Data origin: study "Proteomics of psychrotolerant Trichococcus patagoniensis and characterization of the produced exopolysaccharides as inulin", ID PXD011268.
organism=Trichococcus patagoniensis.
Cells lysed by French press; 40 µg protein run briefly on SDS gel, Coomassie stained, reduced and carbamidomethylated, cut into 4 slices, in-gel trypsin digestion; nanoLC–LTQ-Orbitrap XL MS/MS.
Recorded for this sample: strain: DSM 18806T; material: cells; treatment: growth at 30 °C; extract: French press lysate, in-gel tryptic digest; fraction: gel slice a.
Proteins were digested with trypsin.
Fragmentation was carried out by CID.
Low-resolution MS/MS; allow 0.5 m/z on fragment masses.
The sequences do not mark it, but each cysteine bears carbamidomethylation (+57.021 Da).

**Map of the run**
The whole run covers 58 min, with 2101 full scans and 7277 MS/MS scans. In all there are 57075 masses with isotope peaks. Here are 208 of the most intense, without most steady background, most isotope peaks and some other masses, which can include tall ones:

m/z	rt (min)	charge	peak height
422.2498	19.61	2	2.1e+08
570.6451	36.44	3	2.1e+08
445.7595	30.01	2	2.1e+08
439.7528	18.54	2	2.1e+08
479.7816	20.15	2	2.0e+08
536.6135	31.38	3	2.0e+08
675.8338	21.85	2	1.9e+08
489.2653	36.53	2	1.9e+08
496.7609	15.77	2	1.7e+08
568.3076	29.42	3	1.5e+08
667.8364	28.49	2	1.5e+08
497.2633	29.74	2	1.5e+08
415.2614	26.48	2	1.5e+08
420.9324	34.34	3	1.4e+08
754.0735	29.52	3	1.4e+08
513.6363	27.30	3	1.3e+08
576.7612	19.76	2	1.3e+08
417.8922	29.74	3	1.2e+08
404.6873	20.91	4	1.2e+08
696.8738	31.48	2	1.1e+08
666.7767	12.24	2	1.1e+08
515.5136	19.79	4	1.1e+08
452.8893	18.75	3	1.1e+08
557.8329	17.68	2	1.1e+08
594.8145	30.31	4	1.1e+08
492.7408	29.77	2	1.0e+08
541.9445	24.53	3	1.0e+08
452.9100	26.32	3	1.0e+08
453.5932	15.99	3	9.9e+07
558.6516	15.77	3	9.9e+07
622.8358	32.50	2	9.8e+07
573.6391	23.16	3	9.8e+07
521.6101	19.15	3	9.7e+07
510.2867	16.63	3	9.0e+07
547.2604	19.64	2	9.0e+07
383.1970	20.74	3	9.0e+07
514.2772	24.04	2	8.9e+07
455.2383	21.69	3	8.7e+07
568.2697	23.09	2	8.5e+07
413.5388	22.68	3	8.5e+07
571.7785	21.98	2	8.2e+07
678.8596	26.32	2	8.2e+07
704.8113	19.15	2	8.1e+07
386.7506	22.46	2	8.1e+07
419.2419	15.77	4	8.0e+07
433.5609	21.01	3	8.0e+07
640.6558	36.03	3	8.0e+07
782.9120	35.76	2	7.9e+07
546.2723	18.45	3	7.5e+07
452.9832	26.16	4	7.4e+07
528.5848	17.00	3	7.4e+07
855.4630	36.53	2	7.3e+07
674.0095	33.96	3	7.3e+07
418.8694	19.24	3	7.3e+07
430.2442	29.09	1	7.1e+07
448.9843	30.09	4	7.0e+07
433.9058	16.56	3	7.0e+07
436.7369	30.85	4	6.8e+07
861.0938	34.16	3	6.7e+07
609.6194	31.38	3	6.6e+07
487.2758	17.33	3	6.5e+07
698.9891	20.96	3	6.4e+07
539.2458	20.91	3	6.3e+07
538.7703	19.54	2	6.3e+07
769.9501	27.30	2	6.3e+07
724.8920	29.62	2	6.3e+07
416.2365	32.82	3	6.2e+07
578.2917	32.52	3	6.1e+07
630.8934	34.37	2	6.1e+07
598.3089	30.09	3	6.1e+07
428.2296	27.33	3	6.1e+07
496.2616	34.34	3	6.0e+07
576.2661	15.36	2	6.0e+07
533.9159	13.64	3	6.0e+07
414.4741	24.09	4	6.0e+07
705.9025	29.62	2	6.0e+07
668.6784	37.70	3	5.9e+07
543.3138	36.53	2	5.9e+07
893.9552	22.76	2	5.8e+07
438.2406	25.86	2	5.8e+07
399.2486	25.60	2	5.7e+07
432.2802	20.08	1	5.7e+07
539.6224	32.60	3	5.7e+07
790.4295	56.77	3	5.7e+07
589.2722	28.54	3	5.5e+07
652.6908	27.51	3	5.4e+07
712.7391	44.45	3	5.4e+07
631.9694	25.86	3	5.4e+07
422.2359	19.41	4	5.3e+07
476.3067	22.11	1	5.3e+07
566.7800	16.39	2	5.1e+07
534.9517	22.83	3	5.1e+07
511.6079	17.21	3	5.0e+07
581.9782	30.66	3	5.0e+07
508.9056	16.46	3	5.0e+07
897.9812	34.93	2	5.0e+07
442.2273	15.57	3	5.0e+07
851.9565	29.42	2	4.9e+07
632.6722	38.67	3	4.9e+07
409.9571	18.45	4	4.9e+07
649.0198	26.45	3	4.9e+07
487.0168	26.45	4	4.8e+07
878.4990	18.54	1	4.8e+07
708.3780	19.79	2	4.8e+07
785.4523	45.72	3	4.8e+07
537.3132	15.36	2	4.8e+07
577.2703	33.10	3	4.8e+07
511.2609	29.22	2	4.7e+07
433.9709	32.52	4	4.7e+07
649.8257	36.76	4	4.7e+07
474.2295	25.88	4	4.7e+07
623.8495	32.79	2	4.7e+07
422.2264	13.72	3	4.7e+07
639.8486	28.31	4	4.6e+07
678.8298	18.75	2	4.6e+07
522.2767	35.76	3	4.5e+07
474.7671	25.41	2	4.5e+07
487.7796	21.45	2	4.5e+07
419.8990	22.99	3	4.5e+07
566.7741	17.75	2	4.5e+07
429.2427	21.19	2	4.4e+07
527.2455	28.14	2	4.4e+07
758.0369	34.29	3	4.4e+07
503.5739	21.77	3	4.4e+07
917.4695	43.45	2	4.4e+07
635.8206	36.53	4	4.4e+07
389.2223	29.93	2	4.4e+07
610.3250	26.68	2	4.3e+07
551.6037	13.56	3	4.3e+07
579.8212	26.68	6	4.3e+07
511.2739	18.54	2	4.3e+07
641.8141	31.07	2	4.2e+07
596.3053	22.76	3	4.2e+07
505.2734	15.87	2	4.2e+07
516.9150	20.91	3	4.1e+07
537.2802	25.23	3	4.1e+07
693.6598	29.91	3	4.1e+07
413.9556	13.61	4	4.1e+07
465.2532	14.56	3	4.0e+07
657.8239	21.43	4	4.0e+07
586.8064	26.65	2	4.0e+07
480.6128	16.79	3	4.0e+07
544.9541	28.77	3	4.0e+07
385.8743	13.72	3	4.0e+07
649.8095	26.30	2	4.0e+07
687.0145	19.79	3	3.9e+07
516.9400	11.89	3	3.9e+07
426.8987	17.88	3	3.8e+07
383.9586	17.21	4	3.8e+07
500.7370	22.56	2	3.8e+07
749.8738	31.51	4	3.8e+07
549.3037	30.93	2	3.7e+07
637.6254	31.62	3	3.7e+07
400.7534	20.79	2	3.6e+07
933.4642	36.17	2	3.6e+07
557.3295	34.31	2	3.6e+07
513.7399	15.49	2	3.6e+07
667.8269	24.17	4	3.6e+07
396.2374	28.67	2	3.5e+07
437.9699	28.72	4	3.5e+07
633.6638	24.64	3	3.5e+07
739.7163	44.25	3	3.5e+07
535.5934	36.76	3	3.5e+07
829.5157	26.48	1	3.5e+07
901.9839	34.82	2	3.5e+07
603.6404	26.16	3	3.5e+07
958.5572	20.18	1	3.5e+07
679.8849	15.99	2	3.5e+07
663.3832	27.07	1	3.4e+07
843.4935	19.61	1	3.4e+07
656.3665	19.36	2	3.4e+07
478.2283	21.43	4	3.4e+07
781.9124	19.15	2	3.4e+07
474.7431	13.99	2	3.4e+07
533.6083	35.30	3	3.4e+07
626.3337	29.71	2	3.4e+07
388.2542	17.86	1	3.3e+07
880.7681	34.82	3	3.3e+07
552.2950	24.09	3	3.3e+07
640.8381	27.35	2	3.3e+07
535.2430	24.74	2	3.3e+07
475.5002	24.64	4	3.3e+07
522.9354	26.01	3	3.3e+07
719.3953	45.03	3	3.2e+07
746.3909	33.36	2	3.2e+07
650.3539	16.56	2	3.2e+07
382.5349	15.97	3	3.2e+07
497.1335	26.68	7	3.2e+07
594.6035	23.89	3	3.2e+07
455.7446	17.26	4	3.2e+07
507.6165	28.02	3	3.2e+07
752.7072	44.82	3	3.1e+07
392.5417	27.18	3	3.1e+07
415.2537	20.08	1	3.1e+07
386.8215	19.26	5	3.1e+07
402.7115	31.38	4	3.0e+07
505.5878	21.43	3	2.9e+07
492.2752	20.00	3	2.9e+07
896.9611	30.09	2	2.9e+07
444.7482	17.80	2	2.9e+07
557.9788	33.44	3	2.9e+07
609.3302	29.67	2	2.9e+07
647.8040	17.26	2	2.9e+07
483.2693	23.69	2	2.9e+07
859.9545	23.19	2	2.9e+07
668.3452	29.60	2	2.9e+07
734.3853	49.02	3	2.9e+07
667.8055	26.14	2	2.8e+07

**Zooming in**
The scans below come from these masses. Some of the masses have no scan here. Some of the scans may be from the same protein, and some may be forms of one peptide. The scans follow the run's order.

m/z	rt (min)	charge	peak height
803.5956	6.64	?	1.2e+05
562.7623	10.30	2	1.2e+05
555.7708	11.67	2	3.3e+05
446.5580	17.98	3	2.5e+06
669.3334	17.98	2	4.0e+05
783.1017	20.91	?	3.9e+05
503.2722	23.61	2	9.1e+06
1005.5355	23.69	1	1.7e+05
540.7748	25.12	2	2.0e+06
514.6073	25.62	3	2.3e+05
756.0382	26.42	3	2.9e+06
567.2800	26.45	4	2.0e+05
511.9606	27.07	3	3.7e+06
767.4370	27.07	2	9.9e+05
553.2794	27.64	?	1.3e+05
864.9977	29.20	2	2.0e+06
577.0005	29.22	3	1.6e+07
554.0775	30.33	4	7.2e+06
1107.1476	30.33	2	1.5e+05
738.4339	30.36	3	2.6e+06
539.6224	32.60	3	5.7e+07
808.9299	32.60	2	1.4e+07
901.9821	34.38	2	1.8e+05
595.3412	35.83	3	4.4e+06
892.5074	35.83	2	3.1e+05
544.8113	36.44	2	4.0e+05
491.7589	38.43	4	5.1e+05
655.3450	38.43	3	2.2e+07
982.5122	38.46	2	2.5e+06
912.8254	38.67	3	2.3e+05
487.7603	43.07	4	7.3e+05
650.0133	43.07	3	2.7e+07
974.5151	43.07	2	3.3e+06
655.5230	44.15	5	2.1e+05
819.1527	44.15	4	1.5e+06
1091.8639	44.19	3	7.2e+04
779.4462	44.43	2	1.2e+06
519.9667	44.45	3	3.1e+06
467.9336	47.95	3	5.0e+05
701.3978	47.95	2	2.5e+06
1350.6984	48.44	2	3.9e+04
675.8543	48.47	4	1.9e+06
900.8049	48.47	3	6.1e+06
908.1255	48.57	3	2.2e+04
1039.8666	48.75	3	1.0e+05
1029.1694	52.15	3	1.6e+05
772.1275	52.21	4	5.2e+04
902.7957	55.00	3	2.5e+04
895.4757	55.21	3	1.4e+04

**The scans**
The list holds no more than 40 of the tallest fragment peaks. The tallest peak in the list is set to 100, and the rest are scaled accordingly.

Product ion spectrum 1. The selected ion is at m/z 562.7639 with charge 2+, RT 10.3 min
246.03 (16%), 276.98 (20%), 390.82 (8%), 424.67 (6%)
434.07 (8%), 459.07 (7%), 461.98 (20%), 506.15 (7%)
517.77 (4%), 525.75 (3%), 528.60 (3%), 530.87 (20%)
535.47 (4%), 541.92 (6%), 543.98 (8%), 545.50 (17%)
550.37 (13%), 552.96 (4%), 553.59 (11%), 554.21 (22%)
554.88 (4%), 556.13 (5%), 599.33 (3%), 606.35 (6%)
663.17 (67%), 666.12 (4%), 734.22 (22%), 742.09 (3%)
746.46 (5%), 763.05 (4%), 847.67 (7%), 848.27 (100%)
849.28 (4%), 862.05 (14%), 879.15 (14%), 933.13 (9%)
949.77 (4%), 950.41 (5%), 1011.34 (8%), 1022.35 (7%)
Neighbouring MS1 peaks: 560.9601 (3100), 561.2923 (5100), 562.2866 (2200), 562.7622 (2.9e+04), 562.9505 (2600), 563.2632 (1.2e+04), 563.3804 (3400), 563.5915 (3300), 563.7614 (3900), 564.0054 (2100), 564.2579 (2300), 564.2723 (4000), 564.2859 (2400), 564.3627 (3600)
Possible peptides:
* LM(+31.99)NAGM(+15.99)NVAR, 0.90
From: Pyruvate kinase (C8U37_10753, A0A2T5ILI6)
Assigned peaks:
246.03	y2
276.98	b2
424.67	y8++
434.07	a4
459.07	y4
461.98	b4
506.15	y9++
553.59	prec-H2O++
663.17	y6
666.12	b6
734.22	y7
763.05	b7-NH3
848.27	y8
849.28	y8 M+1
879.15	b8
950.41	b9
1011.34	y9

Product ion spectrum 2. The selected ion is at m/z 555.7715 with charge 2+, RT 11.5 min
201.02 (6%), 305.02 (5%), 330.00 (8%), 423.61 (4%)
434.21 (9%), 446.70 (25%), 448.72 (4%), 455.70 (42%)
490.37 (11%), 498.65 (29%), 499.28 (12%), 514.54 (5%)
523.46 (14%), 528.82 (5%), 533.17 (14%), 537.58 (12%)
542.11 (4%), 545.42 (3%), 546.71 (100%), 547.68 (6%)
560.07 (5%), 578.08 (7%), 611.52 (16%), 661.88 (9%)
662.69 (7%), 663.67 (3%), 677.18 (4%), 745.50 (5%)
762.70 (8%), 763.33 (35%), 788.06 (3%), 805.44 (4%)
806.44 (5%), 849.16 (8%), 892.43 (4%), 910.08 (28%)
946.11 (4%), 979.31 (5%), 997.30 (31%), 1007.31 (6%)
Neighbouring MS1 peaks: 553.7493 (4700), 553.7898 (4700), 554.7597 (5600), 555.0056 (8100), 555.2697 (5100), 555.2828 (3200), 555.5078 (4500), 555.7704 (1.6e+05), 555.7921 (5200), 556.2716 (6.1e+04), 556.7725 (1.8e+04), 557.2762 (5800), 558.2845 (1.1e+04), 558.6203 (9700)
Possible peptides:
* ISM(+15.99)TEVEGTK, 0.99
From: Pyruvate kinase (C8U37_10753, A0A2T5ILI6)
Assigned peaks:
201.02	b2
305.02	y3
330.00	b3-H2O
434.21	y4
446.70	y8-H2O++
455.70	y8++
490.37	y9-H2O++
499.28	y9++
533.17	y5
546.71	prec-H2O++
560.07	b5-H2O
578.08	b5
677.18	b6
763.33	y7
806.44	b7
892.43	y8-H2O
910.08	y8
979.31	y9-H2O
997.30	y9

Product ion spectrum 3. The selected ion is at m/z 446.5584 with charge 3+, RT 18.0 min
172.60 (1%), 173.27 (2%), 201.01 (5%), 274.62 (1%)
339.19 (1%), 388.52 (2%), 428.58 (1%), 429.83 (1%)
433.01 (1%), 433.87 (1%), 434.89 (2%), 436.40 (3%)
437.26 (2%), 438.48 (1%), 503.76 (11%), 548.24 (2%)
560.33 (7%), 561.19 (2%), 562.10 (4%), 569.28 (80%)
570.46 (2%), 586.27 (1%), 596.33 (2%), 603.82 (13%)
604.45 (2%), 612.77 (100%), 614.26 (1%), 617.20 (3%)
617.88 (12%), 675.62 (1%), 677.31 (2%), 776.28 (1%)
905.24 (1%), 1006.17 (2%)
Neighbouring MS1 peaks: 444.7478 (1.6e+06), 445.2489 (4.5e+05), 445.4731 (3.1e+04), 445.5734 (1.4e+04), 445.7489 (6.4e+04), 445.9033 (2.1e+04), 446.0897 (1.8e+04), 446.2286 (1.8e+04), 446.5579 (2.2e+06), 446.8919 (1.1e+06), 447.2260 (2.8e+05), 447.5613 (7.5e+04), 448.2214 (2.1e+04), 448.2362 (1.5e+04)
Against scan 2, this peptide measures about 227.12 Da heavier. Recurring here: scan 2's b2. Moved by the same mass, divided by the ion's charge: scan 2's y8++ to 569.28 (y10++ here), y9++ to 612.77 (y11++ here).
Possible peptides:
* ISMTEVEGTKDK, 0.99
From: Pyruvate kinase (C8U37_10753, A0A2T5ILI6)
Assigned peaks:
201.01	b2
503.76	y9++
560.33	y10-H2O++
562.10	b5
569.28	y10++
603.82	y11-H2O++
612.77	y11++

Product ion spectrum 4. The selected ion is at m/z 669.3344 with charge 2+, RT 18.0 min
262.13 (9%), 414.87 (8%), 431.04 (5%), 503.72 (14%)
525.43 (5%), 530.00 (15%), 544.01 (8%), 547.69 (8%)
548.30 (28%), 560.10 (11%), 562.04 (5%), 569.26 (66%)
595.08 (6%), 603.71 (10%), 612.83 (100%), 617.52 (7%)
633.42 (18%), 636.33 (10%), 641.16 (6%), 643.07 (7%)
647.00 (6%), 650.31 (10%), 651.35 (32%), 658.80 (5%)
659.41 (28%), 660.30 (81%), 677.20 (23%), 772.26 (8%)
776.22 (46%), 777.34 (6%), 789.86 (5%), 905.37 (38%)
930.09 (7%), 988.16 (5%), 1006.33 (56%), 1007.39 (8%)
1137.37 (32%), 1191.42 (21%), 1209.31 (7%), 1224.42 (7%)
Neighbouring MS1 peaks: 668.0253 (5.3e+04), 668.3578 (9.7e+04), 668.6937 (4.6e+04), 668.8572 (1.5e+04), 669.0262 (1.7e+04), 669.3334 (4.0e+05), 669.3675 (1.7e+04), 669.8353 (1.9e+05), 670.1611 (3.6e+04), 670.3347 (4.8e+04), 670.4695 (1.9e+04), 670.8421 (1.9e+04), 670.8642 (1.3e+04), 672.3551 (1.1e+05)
The same neutral mass as scan 3, in a different charge state and at about the same time. The peaks in common include scan 3's b5, y9++, y10++ and y11++.
Possible peptides:
* ISMTEVEGTKDK, 0.99
From: Pyruvate kinase (C8U37_10753, A0A2T5ILI6)
Assigned peaks:
262.13	y2
414.87	b4-H2O
503.72	y9++
544.01	b5-H2O
548.30	y5
560.10	y10-H2O++
562.04	b5
569.26	y10++
603.71	y11-H2O++
612.83	y11++
643.07	b6-H2O
660.30	prec-H2O++
677.20	y6
772.26	b7-H2O
776.22	y7
777.34	y7 M+1
905.37	y8
1006.33	y9
1007.39	y9 M+1
1137.37	y10
1191.42	b11
1224.42	y11

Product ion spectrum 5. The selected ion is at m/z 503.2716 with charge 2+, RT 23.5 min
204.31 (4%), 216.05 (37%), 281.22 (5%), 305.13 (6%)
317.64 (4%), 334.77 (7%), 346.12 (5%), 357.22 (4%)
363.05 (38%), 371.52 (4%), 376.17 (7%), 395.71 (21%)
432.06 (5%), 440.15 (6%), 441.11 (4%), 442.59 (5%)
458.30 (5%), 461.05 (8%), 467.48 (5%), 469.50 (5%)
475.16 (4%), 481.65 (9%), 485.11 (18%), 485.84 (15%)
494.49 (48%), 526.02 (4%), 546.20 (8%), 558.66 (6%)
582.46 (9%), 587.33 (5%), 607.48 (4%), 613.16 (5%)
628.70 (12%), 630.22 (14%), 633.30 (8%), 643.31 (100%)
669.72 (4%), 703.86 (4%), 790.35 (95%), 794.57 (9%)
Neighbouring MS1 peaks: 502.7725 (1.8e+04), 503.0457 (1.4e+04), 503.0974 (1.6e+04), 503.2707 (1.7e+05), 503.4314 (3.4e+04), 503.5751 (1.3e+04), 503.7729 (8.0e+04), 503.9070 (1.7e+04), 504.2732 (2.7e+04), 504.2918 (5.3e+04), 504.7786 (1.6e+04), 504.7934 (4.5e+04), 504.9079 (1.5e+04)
Possible peptides:
* TNFPGLTQK, 0.99
From: Pyruvate kinase (C8U37_10753, A0A2T5ILI6)
Assigned peaks:
216.05	b2
346.12	b3-NH3
363.05	b3
376.17	y3
395.71	y7++
494.49	prec-H2O++
546.20	y5
613.16	b6-NH3
630.22	b6
643.31	y6
790.35	y7

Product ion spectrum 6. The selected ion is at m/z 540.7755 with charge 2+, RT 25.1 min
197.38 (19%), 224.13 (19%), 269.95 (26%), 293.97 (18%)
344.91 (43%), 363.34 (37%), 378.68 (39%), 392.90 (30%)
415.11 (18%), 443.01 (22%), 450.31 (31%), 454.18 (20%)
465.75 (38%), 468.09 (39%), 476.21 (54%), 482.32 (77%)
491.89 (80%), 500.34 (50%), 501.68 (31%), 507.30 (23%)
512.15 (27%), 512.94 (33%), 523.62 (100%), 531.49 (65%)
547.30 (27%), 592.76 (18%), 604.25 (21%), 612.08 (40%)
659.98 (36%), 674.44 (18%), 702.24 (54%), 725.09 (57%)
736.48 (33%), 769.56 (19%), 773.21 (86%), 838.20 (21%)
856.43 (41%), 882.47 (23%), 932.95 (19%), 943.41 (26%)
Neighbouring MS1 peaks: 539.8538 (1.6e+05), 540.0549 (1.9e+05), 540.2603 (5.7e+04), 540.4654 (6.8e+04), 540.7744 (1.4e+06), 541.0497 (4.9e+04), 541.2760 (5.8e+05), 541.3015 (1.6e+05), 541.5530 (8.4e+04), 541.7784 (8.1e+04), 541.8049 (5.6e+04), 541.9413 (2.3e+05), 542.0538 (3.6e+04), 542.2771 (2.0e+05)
Possible peptides:
* M(+15.99)CAILLDTK, 0.98
From: Pyruvate kinase (C8U37_10753, A0A2T5ILI6)
Assigned peaks:
476.21	y4
491.89	b4
531.49	prec-H2O++
702.24	y6
773.21	y7

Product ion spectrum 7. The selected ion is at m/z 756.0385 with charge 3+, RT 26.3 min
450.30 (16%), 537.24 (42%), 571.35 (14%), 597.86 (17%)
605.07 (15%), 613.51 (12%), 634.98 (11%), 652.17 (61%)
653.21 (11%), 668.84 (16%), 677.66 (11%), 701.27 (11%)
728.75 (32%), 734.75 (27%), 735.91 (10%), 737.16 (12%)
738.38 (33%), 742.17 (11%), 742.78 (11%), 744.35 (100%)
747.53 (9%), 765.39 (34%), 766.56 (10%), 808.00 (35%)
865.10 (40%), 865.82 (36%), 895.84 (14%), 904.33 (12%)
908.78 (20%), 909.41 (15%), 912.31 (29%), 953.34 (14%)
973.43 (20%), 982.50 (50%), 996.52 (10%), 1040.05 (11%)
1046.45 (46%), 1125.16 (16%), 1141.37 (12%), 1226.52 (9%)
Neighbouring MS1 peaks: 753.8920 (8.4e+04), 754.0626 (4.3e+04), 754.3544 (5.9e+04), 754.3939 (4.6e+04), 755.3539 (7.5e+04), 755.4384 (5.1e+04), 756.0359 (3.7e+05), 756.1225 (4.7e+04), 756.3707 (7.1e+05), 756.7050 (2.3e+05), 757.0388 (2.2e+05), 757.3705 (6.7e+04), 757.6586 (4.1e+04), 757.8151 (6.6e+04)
Possible peptides:
* CNALGKPVITATQM(+15.99)LDSM(+15.99)QR, 0.99
From: Pyruvate kinase (C8U37_10753, A0A2T5ILI6)
Assigned peaks:
450.30	y3
537.24	y4
571.35	y9++
652.17	y5
653.21	y5 M+1
668.84	b13-H2O++
677.66	b13++
765.39	y6
766.56	y6 M+1
808.00	b15++
865.10	b16++
904.33	y16++
908.78	b17++
912.31	y7
953.34	b9
973.43	b18-H2O++
982.50	b18++
996.52	y18++
1046.45	b19++
1141.37	y9
1226.52	b12

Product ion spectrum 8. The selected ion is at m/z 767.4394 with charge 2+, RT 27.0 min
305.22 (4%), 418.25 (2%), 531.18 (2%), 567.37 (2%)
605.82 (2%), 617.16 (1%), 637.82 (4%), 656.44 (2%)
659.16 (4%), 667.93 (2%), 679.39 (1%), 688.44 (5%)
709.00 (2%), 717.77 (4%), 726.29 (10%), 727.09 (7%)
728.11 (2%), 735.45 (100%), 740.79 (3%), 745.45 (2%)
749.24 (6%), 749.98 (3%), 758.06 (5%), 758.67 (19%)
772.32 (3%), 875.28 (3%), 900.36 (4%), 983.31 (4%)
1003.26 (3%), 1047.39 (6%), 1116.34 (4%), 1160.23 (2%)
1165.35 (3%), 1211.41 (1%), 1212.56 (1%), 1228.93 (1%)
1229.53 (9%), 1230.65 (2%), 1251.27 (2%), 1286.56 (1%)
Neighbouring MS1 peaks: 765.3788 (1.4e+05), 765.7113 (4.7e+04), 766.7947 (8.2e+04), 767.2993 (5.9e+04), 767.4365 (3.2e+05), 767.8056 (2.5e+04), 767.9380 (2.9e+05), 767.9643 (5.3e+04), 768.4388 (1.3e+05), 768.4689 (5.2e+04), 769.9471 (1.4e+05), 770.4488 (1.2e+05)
Possible peptides:
* GTTNLM(+15.99)KIQLIGTK, 0.99
From: Pyruvate kinase (C8U37_10753, A0A2T5ILI6)
Assigned peaks:
418.25	y4
531.18	y5
637.82	y11++
659.16	y6
688.44	y12++
772.32	y7
875.28	b8
900.36	y8
1003.26	b9
1047.39	y9
1116.34	b10
1229.53	b11
1230.65	b11 M+1
1286.56	b12

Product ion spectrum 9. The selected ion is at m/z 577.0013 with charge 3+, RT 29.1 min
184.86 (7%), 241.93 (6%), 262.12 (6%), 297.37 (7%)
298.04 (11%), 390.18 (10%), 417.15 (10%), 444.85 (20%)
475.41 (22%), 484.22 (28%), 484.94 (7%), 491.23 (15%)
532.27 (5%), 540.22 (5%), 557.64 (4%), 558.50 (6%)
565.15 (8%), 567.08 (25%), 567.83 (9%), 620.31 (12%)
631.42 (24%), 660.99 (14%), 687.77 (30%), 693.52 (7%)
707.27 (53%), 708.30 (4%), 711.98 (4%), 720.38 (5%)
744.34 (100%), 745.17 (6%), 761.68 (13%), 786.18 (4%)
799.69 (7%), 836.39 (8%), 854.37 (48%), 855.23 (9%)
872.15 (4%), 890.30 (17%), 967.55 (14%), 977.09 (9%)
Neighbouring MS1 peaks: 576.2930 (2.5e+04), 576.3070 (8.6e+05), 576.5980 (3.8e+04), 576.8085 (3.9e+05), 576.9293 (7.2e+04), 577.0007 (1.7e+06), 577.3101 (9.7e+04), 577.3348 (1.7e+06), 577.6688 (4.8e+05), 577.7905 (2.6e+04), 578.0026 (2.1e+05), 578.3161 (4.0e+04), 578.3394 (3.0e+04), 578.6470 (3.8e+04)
Possible peptides:
* IQLIGTKLTSGQGIGDK, 0.90
From: Pyruvate kinase (C8U37_10753, A0A2T5ILI6)
Assigned peaks:
262.12	y2
484.94	b9++
631.42	y13++
687.77	y14++
744.34	y15++

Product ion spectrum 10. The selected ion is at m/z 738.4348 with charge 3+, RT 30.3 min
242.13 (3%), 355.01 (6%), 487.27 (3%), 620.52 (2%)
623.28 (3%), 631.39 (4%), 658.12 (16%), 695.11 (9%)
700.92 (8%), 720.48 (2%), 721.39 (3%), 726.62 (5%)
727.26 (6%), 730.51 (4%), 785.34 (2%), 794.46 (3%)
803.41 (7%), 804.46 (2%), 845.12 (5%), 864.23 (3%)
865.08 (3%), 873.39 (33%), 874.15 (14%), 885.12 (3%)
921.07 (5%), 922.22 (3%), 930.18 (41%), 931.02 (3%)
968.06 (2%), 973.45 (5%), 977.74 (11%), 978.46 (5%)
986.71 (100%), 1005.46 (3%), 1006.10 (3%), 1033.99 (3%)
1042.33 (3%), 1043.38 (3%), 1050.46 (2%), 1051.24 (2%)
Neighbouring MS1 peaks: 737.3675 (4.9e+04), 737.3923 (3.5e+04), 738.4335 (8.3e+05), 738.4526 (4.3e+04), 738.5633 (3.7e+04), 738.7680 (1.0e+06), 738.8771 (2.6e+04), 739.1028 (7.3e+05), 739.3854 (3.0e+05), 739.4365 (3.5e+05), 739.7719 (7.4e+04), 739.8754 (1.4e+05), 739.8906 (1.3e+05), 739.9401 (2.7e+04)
Relative to scan 9, this peptide measures about 484.30 Da heavier. Moved by the same mass, divided by the ion's charge: that scan's y13++ to 873.39 (y18++ here), y14++ to 930.18 (y19++ here), y15++ to 986.71 (y20++ here).
Possible peptides:
* IQLIGTKLTSGQGIGDKSVIGK, 0.99
From: Pyruvate kinase (C8U37_10753, A0A2T5ILI6)
Assigned peaks:
242.13	b2
623.28	y13++
631.39	y6
658.12	y20+++
695.11	y21-NH3+++ or y21-H2O+++
700.92	y21+++
721.39	y15-H2O++
730.51	y15++
794.46	y16++
803.41	y8
804.46	y8 M+1
845.12	y17++
873.39	y18++
930.18	y19++
973.45	y10
977.74	y20-H2O++
986.71	y20++
1005.46	b20++
1033.99	b21++

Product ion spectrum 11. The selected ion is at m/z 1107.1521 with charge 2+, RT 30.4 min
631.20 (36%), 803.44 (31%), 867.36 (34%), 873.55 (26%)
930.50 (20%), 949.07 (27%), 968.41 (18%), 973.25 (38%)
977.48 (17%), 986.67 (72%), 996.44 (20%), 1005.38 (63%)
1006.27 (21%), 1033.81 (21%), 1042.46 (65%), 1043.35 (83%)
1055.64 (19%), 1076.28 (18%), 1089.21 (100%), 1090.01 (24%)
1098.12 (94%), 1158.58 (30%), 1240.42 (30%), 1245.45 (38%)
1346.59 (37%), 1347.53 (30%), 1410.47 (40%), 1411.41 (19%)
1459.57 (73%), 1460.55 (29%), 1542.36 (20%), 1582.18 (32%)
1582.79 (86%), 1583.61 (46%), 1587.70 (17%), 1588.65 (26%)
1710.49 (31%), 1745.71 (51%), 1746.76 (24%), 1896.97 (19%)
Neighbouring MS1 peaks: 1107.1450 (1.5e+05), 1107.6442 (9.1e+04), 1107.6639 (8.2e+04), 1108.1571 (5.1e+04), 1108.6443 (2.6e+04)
The same neutral mass as scan 10, at another charge and at about the same time. Recurring here: that scan's b20++, b21++, y6, y8, y10, y18++ and y20++.
Possible peptides:
* IQLIGTKLTSGQGIGDKSVIGK, 0.99
From: Pyruvate kinase (C8U37_10753, A0A2T5ILI6)
Assigned peaks:
631.20	y6
803.44	y8
867.36	b8
873.55	y18++
949.07	b19++
968.41	b9
973.25	y10
977.48	y20-H2O++
986.67	y20++
1005.38	b20++
1033.81	b21++
1055.64	b10
1098.12	prec-H2O++
1158.58	y12
1240.42	b12
1245.45	y13
1346.59	y14
1347.53	y14 M+1
1410.47	b14
1411.41	b14 M+1
1459.57	y15
1460.55	y15 M+1
1582.79	b16
1583.61	b16 M+1
1587.70	y16
1745.71	y18
1746.76	y18 M+1
1896.97	b19

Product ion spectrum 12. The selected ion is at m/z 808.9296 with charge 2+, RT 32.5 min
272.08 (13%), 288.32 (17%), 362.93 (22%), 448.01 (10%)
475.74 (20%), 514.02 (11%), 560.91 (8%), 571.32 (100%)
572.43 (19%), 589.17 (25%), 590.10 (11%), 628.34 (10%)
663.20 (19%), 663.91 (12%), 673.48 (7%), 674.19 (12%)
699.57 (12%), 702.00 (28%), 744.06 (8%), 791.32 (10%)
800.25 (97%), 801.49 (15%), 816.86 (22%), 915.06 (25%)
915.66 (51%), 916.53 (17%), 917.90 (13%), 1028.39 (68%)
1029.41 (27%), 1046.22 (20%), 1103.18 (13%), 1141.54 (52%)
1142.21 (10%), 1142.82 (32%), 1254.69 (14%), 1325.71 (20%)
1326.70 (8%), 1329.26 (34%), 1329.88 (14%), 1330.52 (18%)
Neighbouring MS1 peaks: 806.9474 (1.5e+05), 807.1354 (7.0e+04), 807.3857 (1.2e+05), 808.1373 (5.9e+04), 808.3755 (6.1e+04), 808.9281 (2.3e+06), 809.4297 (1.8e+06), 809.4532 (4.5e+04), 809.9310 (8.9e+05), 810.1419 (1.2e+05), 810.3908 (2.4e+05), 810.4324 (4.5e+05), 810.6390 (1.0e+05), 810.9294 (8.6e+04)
Possible peptides:
* MCAILLDTKGPEIR, 0.99
From: Pyruvate kinase (C8U37_10753, A0A2T5ILI6)
Assigned peaks:
362.93	b3
448.01	a4
514.02	y4
560.91	a5
571.32	y5 or y10++
589.17	b5
590.10	b5 M+1
663.20	y12++
674.19	a6
702.00	b6
915.66	y8
916.53	y8 M+1
1028.39	y9
1046.22	b9
1103.18	b10
1141.54	y10
1254.69	y11
1325.71	y12
1326.70	y12 M+1
1329.26	b12

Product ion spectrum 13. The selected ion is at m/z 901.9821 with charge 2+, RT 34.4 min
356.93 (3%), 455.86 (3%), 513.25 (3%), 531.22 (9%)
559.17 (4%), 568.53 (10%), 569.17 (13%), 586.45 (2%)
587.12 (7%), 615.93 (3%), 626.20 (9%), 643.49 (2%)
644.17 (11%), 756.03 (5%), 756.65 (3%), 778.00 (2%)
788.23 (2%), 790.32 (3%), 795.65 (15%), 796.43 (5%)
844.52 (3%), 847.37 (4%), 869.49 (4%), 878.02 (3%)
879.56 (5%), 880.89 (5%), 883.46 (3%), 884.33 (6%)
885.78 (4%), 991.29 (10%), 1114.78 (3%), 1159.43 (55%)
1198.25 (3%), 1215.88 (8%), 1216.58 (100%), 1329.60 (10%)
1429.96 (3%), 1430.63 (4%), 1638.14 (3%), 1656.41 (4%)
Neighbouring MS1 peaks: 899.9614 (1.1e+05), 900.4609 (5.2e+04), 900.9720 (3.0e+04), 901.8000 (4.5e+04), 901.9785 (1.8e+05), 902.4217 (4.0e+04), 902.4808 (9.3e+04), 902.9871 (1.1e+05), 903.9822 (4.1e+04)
Possible peptides:
* IVCTIGPASESVETLVK, 0.90
From: Pyruvate kinase (C8U37_10753, A0A2T5ILI6)
Assigned peaks:
559.17	a5
569.17	b5-H2O
587.12	b5
626.20	b6-H2O
644.17	b6
795.65	y15++
991.29	y9
1159.43	y11
1216.58	y12
1329.60	y13
1430.63	y14

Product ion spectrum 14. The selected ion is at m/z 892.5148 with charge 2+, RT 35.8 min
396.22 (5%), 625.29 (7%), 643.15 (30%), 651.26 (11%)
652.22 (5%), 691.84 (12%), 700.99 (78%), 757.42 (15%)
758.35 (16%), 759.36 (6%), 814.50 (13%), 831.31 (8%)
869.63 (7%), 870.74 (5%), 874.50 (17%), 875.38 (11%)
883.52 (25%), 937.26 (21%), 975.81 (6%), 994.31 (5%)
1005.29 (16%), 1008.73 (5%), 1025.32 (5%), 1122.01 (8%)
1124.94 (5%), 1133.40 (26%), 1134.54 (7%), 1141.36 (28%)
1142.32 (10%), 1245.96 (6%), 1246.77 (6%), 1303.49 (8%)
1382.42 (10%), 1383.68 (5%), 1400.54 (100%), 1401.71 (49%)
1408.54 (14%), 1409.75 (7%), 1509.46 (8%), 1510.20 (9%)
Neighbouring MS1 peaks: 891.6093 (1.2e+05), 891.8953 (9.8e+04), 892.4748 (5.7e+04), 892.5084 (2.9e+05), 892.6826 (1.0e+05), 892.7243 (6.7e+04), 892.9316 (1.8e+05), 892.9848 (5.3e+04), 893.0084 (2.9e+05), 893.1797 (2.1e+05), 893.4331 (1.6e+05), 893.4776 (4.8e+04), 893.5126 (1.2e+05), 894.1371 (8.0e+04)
Against scan 5, the neutral mass is about 778.49 Da heavier. Shared peaks include that scan's y6. Moved by the same mass: that scan's b2 to 994.31 (b10 here), b3 to 1141.36 (b11 here), b6 to 1408.54 (b14 here).
Possible peptides:
* GVNLPGIKTNFPGLTQK, 0.99
From: Pyruvate kinase (C8U37_10753, A0A2T5ILI6)
Assigned peaks:
625.29	y6-H2O
643.15	y6
651.26	b7
691.84	y13-H2O++
700.99	y13++
757.42	y14++
814.50	y15++
883.52	prec-H2O++
994.31	b10
1005.29	y9
1133.40	y10
1134.54	y10 M+1
1141.36	b11
1142.32	b11 M+1
1303.49	y12
1383.68	y13-NH3
1400.54	y13
1401.71	y13 M+1
1408.54	b14

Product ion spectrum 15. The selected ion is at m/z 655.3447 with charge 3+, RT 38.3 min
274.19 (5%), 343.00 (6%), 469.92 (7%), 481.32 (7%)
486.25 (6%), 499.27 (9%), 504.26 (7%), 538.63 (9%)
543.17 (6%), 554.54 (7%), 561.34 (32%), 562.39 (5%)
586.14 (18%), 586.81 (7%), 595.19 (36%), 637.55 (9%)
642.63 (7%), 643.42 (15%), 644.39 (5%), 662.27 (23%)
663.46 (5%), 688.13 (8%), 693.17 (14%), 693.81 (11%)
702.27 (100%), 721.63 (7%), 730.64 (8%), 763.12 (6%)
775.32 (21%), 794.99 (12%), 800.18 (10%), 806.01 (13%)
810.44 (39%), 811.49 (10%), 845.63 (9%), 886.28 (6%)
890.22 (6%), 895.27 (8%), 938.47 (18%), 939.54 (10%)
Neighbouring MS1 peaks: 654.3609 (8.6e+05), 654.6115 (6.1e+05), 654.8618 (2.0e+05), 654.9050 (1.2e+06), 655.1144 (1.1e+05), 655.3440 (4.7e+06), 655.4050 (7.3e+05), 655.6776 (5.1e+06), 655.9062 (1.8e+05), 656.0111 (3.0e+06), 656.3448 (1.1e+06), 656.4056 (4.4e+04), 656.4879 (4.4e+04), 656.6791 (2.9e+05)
Possible peptides:
* TNNM(+15.99)KDGIVSLITGETVR, 0.99
From: Pyruvate kinase (C8U37_10753, A0A2T5ILI6)
Assigned peaks:
274.19	y2
504.26	y4
538.63	b10++
543.17	y5-H2O
561.34	y5
562.39	y5 M+1
595.19	b11++
662.27	y6
663.46	y6 M+1
693.81	b13-NH3++ or b13-H2O++
702.27	b13++ or b6-H2O
730.64	b14++
775.32	y7
890.22	b8
895.27	b17++

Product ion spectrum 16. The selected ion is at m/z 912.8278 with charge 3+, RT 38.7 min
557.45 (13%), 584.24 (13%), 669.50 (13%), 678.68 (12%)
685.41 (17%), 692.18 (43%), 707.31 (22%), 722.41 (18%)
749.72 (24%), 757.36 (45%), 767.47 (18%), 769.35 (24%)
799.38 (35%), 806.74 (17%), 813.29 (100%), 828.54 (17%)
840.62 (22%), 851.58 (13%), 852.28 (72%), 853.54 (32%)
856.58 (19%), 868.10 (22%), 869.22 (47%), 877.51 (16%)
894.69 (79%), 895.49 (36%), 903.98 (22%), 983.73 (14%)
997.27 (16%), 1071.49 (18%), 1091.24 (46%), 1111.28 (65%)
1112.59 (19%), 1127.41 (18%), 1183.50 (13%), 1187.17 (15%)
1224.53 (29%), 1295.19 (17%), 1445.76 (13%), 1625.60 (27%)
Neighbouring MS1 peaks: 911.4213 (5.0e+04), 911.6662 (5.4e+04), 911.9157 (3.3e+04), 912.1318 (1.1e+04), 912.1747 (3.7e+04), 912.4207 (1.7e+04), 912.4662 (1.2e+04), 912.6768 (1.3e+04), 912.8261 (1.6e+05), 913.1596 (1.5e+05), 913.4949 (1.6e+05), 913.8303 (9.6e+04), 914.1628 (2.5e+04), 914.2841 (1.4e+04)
Possible peptides:
* VSQGLMVARGDLGVEIPTEEVPIAQK, 0.90
From: Pyruvate kinase (C8U37_10753, A0A2T5ILI6)
Assigned peaks:
557.45	b11++
692.18	b14++
757.36	b15++
813.29	b16++
869.22	y16++
903.98	b18-NH3++ or b18-H2O++
997.27	y9-NH3
1091.24	b21++
1111.28	y10
1183.50	y22++
1187.17	b23-H2O++
1224.53	y11
1625.60	b16

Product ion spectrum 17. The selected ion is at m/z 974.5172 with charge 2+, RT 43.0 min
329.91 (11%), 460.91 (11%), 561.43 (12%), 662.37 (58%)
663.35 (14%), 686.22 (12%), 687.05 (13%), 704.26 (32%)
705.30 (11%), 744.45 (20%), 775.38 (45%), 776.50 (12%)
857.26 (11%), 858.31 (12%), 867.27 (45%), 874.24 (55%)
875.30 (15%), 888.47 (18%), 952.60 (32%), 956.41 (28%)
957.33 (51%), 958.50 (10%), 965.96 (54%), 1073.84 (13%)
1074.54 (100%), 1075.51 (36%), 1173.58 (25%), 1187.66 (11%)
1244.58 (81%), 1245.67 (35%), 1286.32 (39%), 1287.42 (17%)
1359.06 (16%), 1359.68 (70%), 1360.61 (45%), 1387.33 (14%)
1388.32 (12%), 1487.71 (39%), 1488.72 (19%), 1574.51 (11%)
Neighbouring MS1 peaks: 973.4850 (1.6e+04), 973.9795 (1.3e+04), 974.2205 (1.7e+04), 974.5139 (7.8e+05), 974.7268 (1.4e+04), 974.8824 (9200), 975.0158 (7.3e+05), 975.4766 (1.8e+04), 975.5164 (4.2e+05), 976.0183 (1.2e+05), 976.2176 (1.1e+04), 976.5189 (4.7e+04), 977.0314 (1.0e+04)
Against scan 15, this peptide measures about 15.99 Da lighter. The peaks in common include scan 15's y5, y6 and y7. Moved by the same mass: scan 15's b8 to 874.24.
Possible peptides:
* TNNMKDGIVSLITGETVR, 0.99
From: Pyruvate kinase (C8U37_10753, A0A2T5ILI6)
Assigned peaks:
329.91	b3
460.91	b4
561.43	y5
662.37	y6
663.35	y6 M+1
686.22	b6-H2O
687.05	b6-NH3
704.26	b6
705.30	b6 M+1
744.45	y14++ or b7-NH3
775.38	y7
776.50	y7 M+1
857.26	b8-NH3
867.27	y16++
874.24	b8
875.30	b8 M+1
888.47	y8
956.41	b9-NH3
1074.54	y10
1075.51	y10 M+1
1173.58	b11
1187.66	y11
1244.58	y12
1245.67	y12 M+1
1359.68	y13
1360.61	y13 M+1
1487.71	y14
1488.72	y14 M+1

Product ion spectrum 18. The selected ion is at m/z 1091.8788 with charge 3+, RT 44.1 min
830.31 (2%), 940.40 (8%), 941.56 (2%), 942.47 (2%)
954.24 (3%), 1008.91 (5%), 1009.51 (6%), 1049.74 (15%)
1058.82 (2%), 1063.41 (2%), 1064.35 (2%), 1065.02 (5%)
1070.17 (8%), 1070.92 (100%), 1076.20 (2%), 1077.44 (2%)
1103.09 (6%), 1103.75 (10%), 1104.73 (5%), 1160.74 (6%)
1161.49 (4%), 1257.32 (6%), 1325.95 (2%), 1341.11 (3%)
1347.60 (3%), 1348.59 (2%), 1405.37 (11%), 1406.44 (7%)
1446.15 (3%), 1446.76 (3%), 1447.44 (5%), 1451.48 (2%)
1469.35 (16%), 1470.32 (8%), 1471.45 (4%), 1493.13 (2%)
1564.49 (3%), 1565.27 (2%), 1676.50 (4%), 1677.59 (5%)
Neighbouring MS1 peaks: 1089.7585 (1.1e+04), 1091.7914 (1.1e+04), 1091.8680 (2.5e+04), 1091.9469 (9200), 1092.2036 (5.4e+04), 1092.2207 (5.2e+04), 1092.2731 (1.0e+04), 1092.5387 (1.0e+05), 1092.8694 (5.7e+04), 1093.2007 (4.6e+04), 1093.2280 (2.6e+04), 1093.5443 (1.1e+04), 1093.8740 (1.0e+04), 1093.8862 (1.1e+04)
Possible peptides:
* RGLALSWGVYPFVTEKPDSTDEM(+15.99)M(+15.99)ELAAK, 0.90
From: Pyruvate kinase (C8U37_10753, A0A2T5ILI6)
Assigned peaks:
940.40	b9
941.56	b9 M+1
954.24	y8
1008.91	b18++
1103.09	b20++
1103.75	b10
1104.73	b10 M+1
1160.74	b21++
1257.32	y11
1347.60	b12
1348.59	b12 M+1
1446.76	b13
1451.48	y13-H2O
1469.35	y13
1470.32	y13 M+1

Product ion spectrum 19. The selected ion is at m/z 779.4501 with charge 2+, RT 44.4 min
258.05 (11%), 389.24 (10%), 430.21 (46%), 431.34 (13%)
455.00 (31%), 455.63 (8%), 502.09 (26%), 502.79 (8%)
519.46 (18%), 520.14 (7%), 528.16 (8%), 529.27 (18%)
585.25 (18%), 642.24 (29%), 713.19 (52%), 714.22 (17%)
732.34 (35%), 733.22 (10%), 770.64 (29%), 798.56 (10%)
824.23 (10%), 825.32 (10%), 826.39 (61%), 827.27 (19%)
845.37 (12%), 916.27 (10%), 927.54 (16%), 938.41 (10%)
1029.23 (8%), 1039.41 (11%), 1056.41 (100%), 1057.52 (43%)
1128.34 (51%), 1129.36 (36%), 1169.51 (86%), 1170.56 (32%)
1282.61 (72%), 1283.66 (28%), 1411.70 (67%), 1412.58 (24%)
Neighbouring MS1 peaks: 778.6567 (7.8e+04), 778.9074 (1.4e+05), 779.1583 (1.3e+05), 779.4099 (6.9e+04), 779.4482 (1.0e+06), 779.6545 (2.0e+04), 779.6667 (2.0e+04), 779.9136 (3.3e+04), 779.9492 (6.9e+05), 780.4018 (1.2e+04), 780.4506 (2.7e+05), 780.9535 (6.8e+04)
Possible peptides:
* RASDVLAITEILEK, 0.99
From: Pyruvate kinase (C8U37_10753, A0A2T5ILI6)
Assigned peaks:
258.05	y2-H2O
389.24	y3
430.21	b4
431.34	b4 M+1
502.09	y4
529.27	b5
585.25	b11++
642.24	b6
713.19	b7
714.22	b7 M+1
732.34	y6
733.22	y6 M+1
770.64	prec-H2O++
826.39	b8
827.27	b8 M+1
845.37	y7
916.27	y8
927.54	b9
1029.23	y9
1039.41	b10-NH3
1056.41	b10
1057.52	b10 M+1
1128.34	y10
1129.36	y10 M+1
1169.51	b11
1170.56	b11 M+1
1282.61	b12
1283.66	b12 M+1
1411.70	b13
1412.58	b13 M+1

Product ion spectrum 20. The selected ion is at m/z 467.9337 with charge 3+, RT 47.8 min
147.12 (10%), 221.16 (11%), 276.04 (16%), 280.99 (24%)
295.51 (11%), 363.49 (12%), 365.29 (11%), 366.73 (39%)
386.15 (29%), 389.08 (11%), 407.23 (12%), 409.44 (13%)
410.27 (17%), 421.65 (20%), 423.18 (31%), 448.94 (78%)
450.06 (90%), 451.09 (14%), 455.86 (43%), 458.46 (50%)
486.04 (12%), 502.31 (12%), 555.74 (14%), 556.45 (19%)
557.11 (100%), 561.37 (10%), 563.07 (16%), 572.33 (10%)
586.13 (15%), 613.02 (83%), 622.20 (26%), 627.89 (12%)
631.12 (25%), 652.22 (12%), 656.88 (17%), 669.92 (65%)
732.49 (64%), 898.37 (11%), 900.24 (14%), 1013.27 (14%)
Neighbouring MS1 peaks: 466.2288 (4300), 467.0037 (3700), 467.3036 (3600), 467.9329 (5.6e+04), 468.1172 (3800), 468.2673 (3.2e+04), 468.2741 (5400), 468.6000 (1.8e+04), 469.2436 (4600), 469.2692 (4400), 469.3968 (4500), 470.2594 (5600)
Against scan 19, the neutral mass is about 156.11 Da lighter. Recurring here: that scan's y3, y4 and y6. Moved by the same mass: scan 19's b6 to 486.04 (b5 here), b7 to 557.11 (b6 here), b10 to 900.24 (b9 here), b11 to 1013.27 (b10 here).
Possible peptides:
* ASDVLAITEILEK, 0.99
From: Pyruvate kinase (C8U37_10753, A0A2T5ILI6)
Assigned peaks:
147.12	y1
276.04	y2
366.73	y6++
386.15	b8++
389.08	y3
423.18	y7++
458.46	y8++
486.04	b5
502.31	y4
557.11	b6
622.20	y11++
631.12	y5
652.22	b7-H2O
656.88	y12-H2O++
732.49	y6
900.24	b9
1013.27	b10

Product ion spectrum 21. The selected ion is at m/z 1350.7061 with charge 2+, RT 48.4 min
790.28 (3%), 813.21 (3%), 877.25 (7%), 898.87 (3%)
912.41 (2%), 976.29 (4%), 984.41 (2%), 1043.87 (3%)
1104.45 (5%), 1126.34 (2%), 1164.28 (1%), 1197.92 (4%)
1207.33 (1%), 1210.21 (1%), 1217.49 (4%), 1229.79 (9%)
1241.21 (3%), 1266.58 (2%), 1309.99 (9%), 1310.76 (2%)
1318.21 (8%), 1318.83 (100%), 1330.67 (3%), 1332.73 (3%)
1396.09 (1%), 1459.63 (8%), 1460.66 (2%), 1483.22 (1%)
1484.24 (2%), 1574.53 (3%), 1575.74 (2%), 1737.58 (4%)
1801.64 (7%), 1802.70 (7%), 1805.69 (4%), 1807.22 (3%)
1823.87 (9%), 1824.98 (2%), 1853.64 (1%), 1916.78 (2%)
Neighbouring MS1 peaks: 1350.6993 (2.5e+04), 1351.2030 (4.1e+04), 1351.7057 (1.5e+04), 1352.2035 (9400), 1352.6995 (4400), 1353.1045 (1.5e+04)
Possible peptides:
* IENQEGLDNIDEILKVSQGLM(+15.99)VAR, 0.99
From: Pyruvate kinase (C8U37_10753, A0A2T5ILI6)
Assigned peaks:
790.28	y7
877.25	y8
912.41	b16++
976.29	y9
1043.87	y19++
1104.45	y10
1126.34	b10
1217.49	y11
1229.79	y22++
1330.67	y12
1459.63	y13
1460.66	y13 M+1
1574.53	y14
1805.69	b16-H2O
1823.87	b16
1824.98	b16 M+1
1916.78	y17

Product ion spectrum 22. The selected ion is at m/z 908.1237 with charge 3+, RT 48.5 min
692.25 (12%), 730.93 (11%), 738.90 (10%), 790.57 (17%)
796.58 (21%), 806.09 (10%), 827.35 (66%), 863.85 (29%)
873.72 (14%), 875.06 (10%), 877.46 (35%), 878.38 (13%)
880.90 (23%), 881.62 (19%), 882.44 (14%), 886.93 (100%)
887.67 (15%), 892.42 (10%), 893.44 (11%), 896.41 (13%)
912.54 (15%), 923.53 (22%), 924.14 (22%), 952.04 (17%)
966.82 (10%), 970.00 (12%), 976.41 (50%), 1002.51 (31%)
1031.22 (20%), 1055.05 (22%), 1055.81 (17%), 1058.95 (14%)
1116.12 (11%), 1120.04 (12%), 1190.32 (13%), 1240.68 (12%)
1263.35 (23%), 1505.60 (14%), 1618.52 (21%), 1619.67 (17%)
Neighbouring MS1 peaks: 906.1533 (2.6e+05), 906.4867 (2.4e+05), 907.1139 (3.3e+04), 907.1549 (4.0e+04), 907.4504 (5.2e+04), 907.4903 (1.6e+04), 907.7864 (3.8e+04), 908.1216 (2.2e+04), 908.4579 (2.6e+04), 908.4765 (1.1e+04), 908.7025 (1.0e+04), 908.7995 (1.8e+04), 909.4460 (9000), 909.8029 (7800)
Relative to scan 21, this peptide measures about 21.95 Da heavier. Shared peaks include scan 21's y7, y8 and y9. Shifted by that mass, divided by the ion's charge: that scan's b16++ to 923.53, y19++ to 1055.05, y22++ to 1240.68.
Possible peptides:
* IENQEGLDNIDEILKVSQGLM(+15.99)VAR + a sodium ion in place of a proton (+21.982 Da) (site open), 0.90
From: Pyruvate kinase (C8U37_10753, A0A2T5ILI6)
Assigned peaks:
790.57	y7
827.35	y22+++
873.72	b15++
877.46	y8
878.38	y8 M+1
892.42	y16-H2O++
923.53	b16++
966.82	b17++
970.00	y17++
976.41	y9
1031.22	b18++
1055.05	y19++
1116.12	b20++
1120.04	y20++
1240.68	y22++
1263.35	b11
1505.60	b13
1618.52	b14
1619.67	b14 M+1

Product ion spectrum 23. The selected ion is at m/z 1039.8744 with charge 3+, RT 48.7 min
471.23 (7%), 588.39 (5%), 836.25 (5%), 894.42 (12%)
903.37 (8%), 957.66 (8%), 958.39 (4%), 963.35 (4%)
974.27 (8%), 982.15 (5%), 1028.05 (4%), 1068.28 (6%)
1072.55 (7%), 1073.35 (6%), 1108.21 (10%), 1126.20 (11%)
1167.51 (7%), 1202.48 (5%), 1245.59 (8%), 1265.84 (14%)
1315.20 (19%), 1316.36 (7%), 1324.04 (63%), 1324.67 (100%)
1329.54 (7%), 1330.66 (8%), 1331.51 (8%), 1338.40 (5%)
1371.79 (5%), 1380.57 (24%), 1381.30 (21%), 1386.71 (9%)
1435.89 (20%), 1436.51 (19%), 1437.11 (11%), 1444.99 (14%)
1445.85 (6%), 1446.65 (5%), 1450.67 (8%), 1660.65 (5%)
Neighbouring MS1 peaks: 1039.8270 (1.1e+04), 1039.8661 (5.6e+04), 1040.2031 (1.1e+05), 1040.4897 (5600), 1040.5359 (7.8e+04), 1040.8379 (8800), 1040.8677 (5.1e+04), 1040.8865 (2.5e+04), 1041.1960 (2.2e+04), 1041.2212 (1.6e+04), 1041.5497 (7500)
Possible peptides: unidentified

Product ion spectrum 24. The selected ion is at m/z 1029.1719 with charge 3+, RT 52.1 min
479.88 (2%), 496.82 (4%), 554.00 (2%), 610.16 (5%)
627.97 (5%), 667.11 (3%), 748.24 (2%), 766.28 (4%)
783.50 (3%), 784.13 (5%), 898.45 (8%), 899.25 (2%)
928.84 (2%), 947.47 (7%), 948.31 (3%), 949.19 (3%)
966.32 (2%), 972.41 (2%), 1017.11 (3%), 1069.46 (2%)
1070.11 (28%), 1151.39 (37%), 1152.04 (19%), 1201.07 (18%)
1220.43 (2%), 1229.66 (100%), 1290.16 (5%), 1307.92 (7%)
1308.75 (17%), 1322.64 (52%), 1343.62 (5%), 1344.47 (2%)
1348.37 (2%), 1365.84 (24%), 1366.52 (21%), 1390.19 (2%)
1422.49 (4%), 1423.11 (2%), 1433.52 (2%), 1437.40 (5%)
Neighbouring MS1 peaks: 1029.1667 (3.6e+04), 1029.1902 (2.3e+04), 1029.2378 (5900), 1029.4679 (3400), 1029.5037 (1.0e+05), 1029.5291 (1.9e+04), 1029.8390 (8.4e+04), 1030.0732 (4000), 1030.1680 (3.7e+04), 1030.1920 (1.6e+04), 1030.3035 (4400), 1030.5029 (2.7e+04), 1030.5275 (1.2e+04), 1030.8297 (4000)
Possible peptides:
* GLALSWGVYPFVTEKPDSTDEMMELAAK, 0.90
From: Pyruvate kinase (C8U37_10753, A0A2T5ILI6)
Assigned peaks:
610.16	b6-H2O
627.97	b6
667.11	b7-H2O
766.28	b8-H2O
783.50	y14++
784.13	b8
898.45	y16++
947.47	b9
948.31	b9 M+1
1070.11	y19++
1151.39	y20++
1201.07	y21++
1229.66	y22++
1322.64	y23++
1365.84	y24++
1422.49	y25++
1437.40	y13

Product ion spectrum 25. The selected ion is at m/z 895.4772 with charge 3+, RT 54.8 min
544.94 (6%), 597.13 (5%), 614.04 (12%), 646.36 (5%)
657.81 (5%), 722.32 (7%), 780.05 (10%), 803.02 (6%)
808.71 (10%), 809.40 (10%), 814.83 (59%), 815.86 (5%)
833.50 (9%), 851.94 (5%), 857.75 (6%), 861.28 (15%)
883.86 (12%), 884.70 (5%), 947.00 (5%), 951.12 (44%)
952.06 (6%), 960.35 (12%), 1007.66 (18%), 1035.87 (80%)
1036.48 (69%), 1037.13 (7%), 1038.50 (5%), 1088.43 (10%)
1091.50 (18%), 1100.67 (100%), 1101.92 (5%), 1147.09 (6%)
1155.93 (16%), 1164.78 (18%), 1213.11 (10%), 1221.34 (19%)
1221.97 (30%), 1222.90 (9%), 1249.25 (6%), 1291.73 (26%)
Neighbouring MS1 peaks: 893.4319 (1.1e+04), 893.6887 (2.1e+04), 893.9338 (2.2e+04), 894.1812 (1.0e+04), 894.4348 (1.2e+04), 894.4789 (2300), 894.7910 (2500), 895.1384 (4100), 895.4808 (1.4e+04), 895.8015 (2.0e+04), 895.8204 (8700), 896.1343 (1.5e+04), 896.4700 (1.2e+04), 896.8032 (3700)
Against scan 21, this peptide measures about 15.99 Da lighter. Moved by the same mass, divided by the ion's charge: scan 21's y8 to 861.28, y9 to 960.35, y10 to 1088.43, y19++ to 1035.87, y22++ to 1221.97.
Possible peptides:
* IENQEGLDNIDEILKVSQGLMVAR, 0.99
From: Pyruvate kinase (C8U37_10753, A0A2T5ILI6)
Assigned peaks:
544.94	y10++
597.13	b5-NH3
614.04	b5
646.36	y6
657.81	y12++
722.32	y13++
780.05	y14++
814.83	y22+++
857.75	y23+++
861.28	y8
947.00	b17-H2O++
951.12	y17++
960.35	y9
1007.66	y18++
1035.87	y19++
1088.43	y10
1091.50	y20-H2O++
1100.67	y20++
1155.93	y21-NH3++ or y21-H2O++
1164.78	y21++
1221.97	y22++

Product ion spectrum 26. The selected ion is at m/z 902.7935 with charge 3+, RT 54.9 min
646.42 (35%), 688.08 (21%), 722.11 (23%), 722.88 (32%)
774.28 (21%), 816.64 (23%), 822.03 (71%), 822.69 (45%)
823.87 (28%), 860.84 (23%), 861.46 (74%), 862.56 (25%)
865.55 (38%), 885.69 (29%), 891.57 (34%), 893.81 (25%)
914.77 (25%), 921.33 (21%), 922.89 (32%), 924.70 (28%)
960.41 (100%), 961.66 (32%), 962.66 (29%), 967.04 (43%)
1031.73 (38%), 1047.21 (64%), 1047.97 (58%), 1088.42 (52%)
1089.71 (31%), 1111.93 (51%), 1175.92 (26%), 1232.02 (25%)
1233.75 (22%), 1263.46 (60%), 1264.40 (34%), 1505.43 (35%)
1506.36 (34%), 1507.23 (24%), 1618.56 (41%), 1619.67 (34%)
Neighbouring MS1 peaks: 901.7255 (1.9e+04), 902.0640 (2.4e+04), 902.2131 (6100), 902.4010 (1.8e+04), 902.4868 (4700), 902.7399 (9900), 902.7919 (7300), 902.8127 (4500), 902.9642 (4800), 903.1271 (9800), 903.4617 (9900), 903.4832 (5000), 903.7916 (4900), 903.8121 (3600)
Relative to scan 22, the neutral mass is about 15.99 Da lighter. The peaks in common include that scan's b11, b13, b14 and b17++. Shifted by that mass, divided by the ion's charge: scan 22's y7 to 774.28, y8 to 861.46, y9 to 960.41, y17++ to 961.66, y19++ to 1047.21.
Possible peptides:
* IENQEGLDNIDEILKVSQGLMVAR + a sodium ion in place of a proton (+21.982 Da) (site open), 0.90
From: Pyruvate kinase (C8U37_10753, A0A2T5ILI6)
Assigned peaks:
646.42	y6
722.88	y13++
774.28	y7
822.03	y22+++
861.46	y8
862.56	y8 M+1
893.81	y16++
914.77	b16-H2O++ or b16-NH3++
921.33	b8
960.41	y9
961.66	y17++
967.04	b17++
1047.21	y19++
1088.42	y10
1111.93	y20++
1175.92	y21++
1263.46	b11
1264.40	b11 M+1
1505.43	b13
1506.36	b13 M+1
1618.56	b14
1619.67	b14 M+1

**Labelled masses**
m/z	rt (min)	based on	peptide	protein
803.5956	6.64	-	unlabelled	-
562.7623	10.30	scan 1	LM(+31.99)NAGM(+15.99)NVAR	Pyruvate kinase (A0A2T5ILI6)
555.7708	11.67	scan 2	ISM(+15.99)TEVEGTK	Pyruvate kinase (A0A2T5ILI6)
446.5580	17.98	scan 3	ISMTEVEGTKDK	Pyruvate kinase (A0A2T5ILI6)
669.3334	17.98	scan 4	ISMTEVEGTKDK	Pyruvate kinase (A0A2T5ILI6)
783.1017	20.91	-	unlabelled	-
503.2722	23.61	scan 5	TNFPGLTQK	Pyruvate kinase (A0A2T5ILI6)
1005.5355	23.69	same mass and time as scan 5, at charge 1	TNFPGLTQK	Pyruvate kinase (A0A2T5ILI6)
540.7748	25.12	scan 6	M(+15.99)CAILLDTK	Pyruvate kinase (A0A2T5ILI6)
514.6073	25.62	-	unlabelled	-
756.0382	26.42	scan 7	CNALGKPVITATQM(+15.99)LDSM(+15.99)QR	Pyruvate kinase (A0A2T5ILI6)
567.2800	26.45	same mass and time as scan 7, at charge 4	CNALGKPVITATQM(+15.99)LDSM(+15.99)QR	Pyruvate kinase (A0A2T5ILI6)
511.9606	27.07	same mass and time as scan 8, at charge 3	GTTNLM(+15.99)KIQLIGTK	Pyruvate kinase (A0A2T5ILI6)
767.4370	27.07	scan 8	GTTNLM(+15.99)KIQLIGTK	Pyruvate kinase (A0A2T5ILI6)
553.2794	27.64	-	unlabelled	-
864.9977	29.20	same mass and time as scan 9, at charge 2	IQLIGTKLTSGQGIGDK	Pyruvate kinase (A0A2T5ILI6)
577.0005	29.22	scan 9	IQLIGTKLTSGQGIGDK	Pyruvate kinase (A0A2T5ILI6)
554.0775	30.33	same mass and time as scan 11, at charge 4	IQLIGTKLTSGQGIGDKSVIGK	Pyruvate kinase (A0A2T5ILI6)
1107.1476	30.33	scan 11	IQLIGTKLTSGQGIGDKSVIGK	Pyruvate kinase (A0A2T5ILI6)
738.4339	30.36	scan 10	IQLIGTKLTSGQGIGDKSVIGK	Pyruvate kinase (A0A2T5ILI6)
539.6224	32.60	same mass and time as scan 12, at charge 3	MCAILLDTKGPEIR	Pyruvate kinase (A0A2T5ILI6)
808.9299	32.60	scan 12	MCAILLDTKGPEIR	Pyruvate kinase (A0A2T5ILI6)
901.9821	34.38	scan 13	IVCTIGPASESVETLVK	Pyruvate kinase (A0A2T5ILI6)
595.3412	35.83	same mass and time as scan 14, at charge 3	GVNLPGIKTNFPGLTQK	Pyruvate kinase (A0A2T5ILI6)
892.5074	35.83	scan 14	GVNLPGIKTNFPGLTQK	Pyruvate kinase (A0A2T5ILI6)
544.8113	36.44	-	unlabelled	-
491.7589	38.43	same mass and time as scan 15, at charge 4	TNNM(+15.99)KDGIVSLITGETVR	Pyruvate kinase (A0A2T5ILI6)
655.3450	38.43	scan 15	TNNM(+15.99)KDGIVSLITGETVR	Pyruvate kinase (A0A2T5ILI6)
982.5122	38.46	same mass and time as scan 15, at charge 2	TNNM(+15.99)KDGIVSLITGETVR	Pyruvate kinase (A0A2T5ILI6)
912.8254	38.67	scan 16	VSQGLMVARGDLGVEIPTEEVPIAQK	Pyruvate kinase (A0A2T5ILI6)
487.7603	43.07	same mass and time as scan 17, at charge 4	TNNMKDGIVSLITGETVR	Pyruvate kinase (A0A2T5ILI6)
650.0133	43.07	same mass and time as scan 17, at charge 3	TNNMKDGIVSLITGETVR	Pyruvate kinase (A0A2T5ILI6)
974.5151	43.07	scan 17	TNNMKDGIVSLITGETVR	Pyruvate kinase (A0A2T5ILI6)
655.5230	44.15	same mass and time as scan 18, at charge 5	RGLALSWGVYPFVTEKPDSTDEM(+15.99)M(+15.99)ELAAK	Pyruvate kinase (A0A2T5ILI6)
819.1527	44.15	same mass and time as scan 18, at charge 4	RGLALSWGVYPFVTEKPDSTDEM(+15.99)M(+15.99)ELAAK	Pyruvate kinase (A0A2T5ILI6)
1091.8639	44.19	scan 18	RGLALSWGVYPFVTEKPDSTDEM(+15.99)M(+15.99)ELAAK	Pyruvate kinase (A0A2T5ILI6)
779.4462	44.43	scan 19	RASDVLAITEILEK	Pyruvate kinase (A0A2T5ILI6)
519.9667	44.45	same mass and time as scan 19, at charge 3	RASDVLAITEILEK	Pyruvate kinase (A0A2T5ILI6)
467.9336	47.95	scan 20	ASDVLAITEILEK	Pyruvate kinase (A0A2T5ILI6)
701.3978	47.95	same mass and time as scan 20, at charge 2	ASDVLAITEILEK	Pyruvate kinase (A0A2T5ILI6)
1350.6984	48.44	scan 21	IENQEGLDNIDEILKVSQGLM(+15.99)VAR	Pyruvate kinase (A0A2T5ILI6)
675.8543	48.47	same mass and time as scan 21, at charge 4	IENQEGLDNIDEILKVSQGLM(+15.99)VAR	Pyruvate kinase (A0A2T5ILI6)
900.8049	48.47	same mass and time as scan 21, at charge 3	IENQEGLDNIDEILKVSQGLM(+15.99)VAR	Pyruvate kinase (A0A2T5ILI6)
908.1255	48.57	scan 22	IENQEGLDNIDEILKVSQGLM(+15.99)VAR with a sodium ion in place of a proton (+21.982 Da); the site is not settled	Pyruvate kinase (A0A2T5ILI6)
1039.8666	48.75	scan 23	unlabelled	-
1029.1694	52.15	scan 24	GLALSWGVYPFVTEKPDSTDEMMELAAK	Pyruvate kinase (A0A2T5ILI6)
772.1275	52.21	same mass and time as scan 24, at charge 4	GLALSWGVYPFVTEKPDSTDEMMELAAK	Pyruvate kinase (A0A2T5ILI6)
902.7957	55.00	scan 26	IENQEGLDNIDEILKVSQGLMVAR with a sodium ion in place of a proton (+21.982 Da) (unlocalised)	Pyruvate kinase (A0A2T5ILI6)
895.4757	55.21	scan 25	IENQEGLDNIDEILKVSQGLMVAR	Pyruvate kinase (A0A2T5ILI6)

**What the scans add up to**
- Scans 1, 2, 3, 4, 5, 6, 7, 8, 9, 10, 11, 12, 13, 14, 15, 16, 17, 18, 19, 20, 21, 22, 24, 25 and 26: 19 peptides of Pyruvate kinase (C8U37_10753, A0A2T5ILI6). These scans cover residues 6-32, 60-103, 157-173, 196-209, 221-261, 267-286, 408-436 and 462-490 of its 585 residues.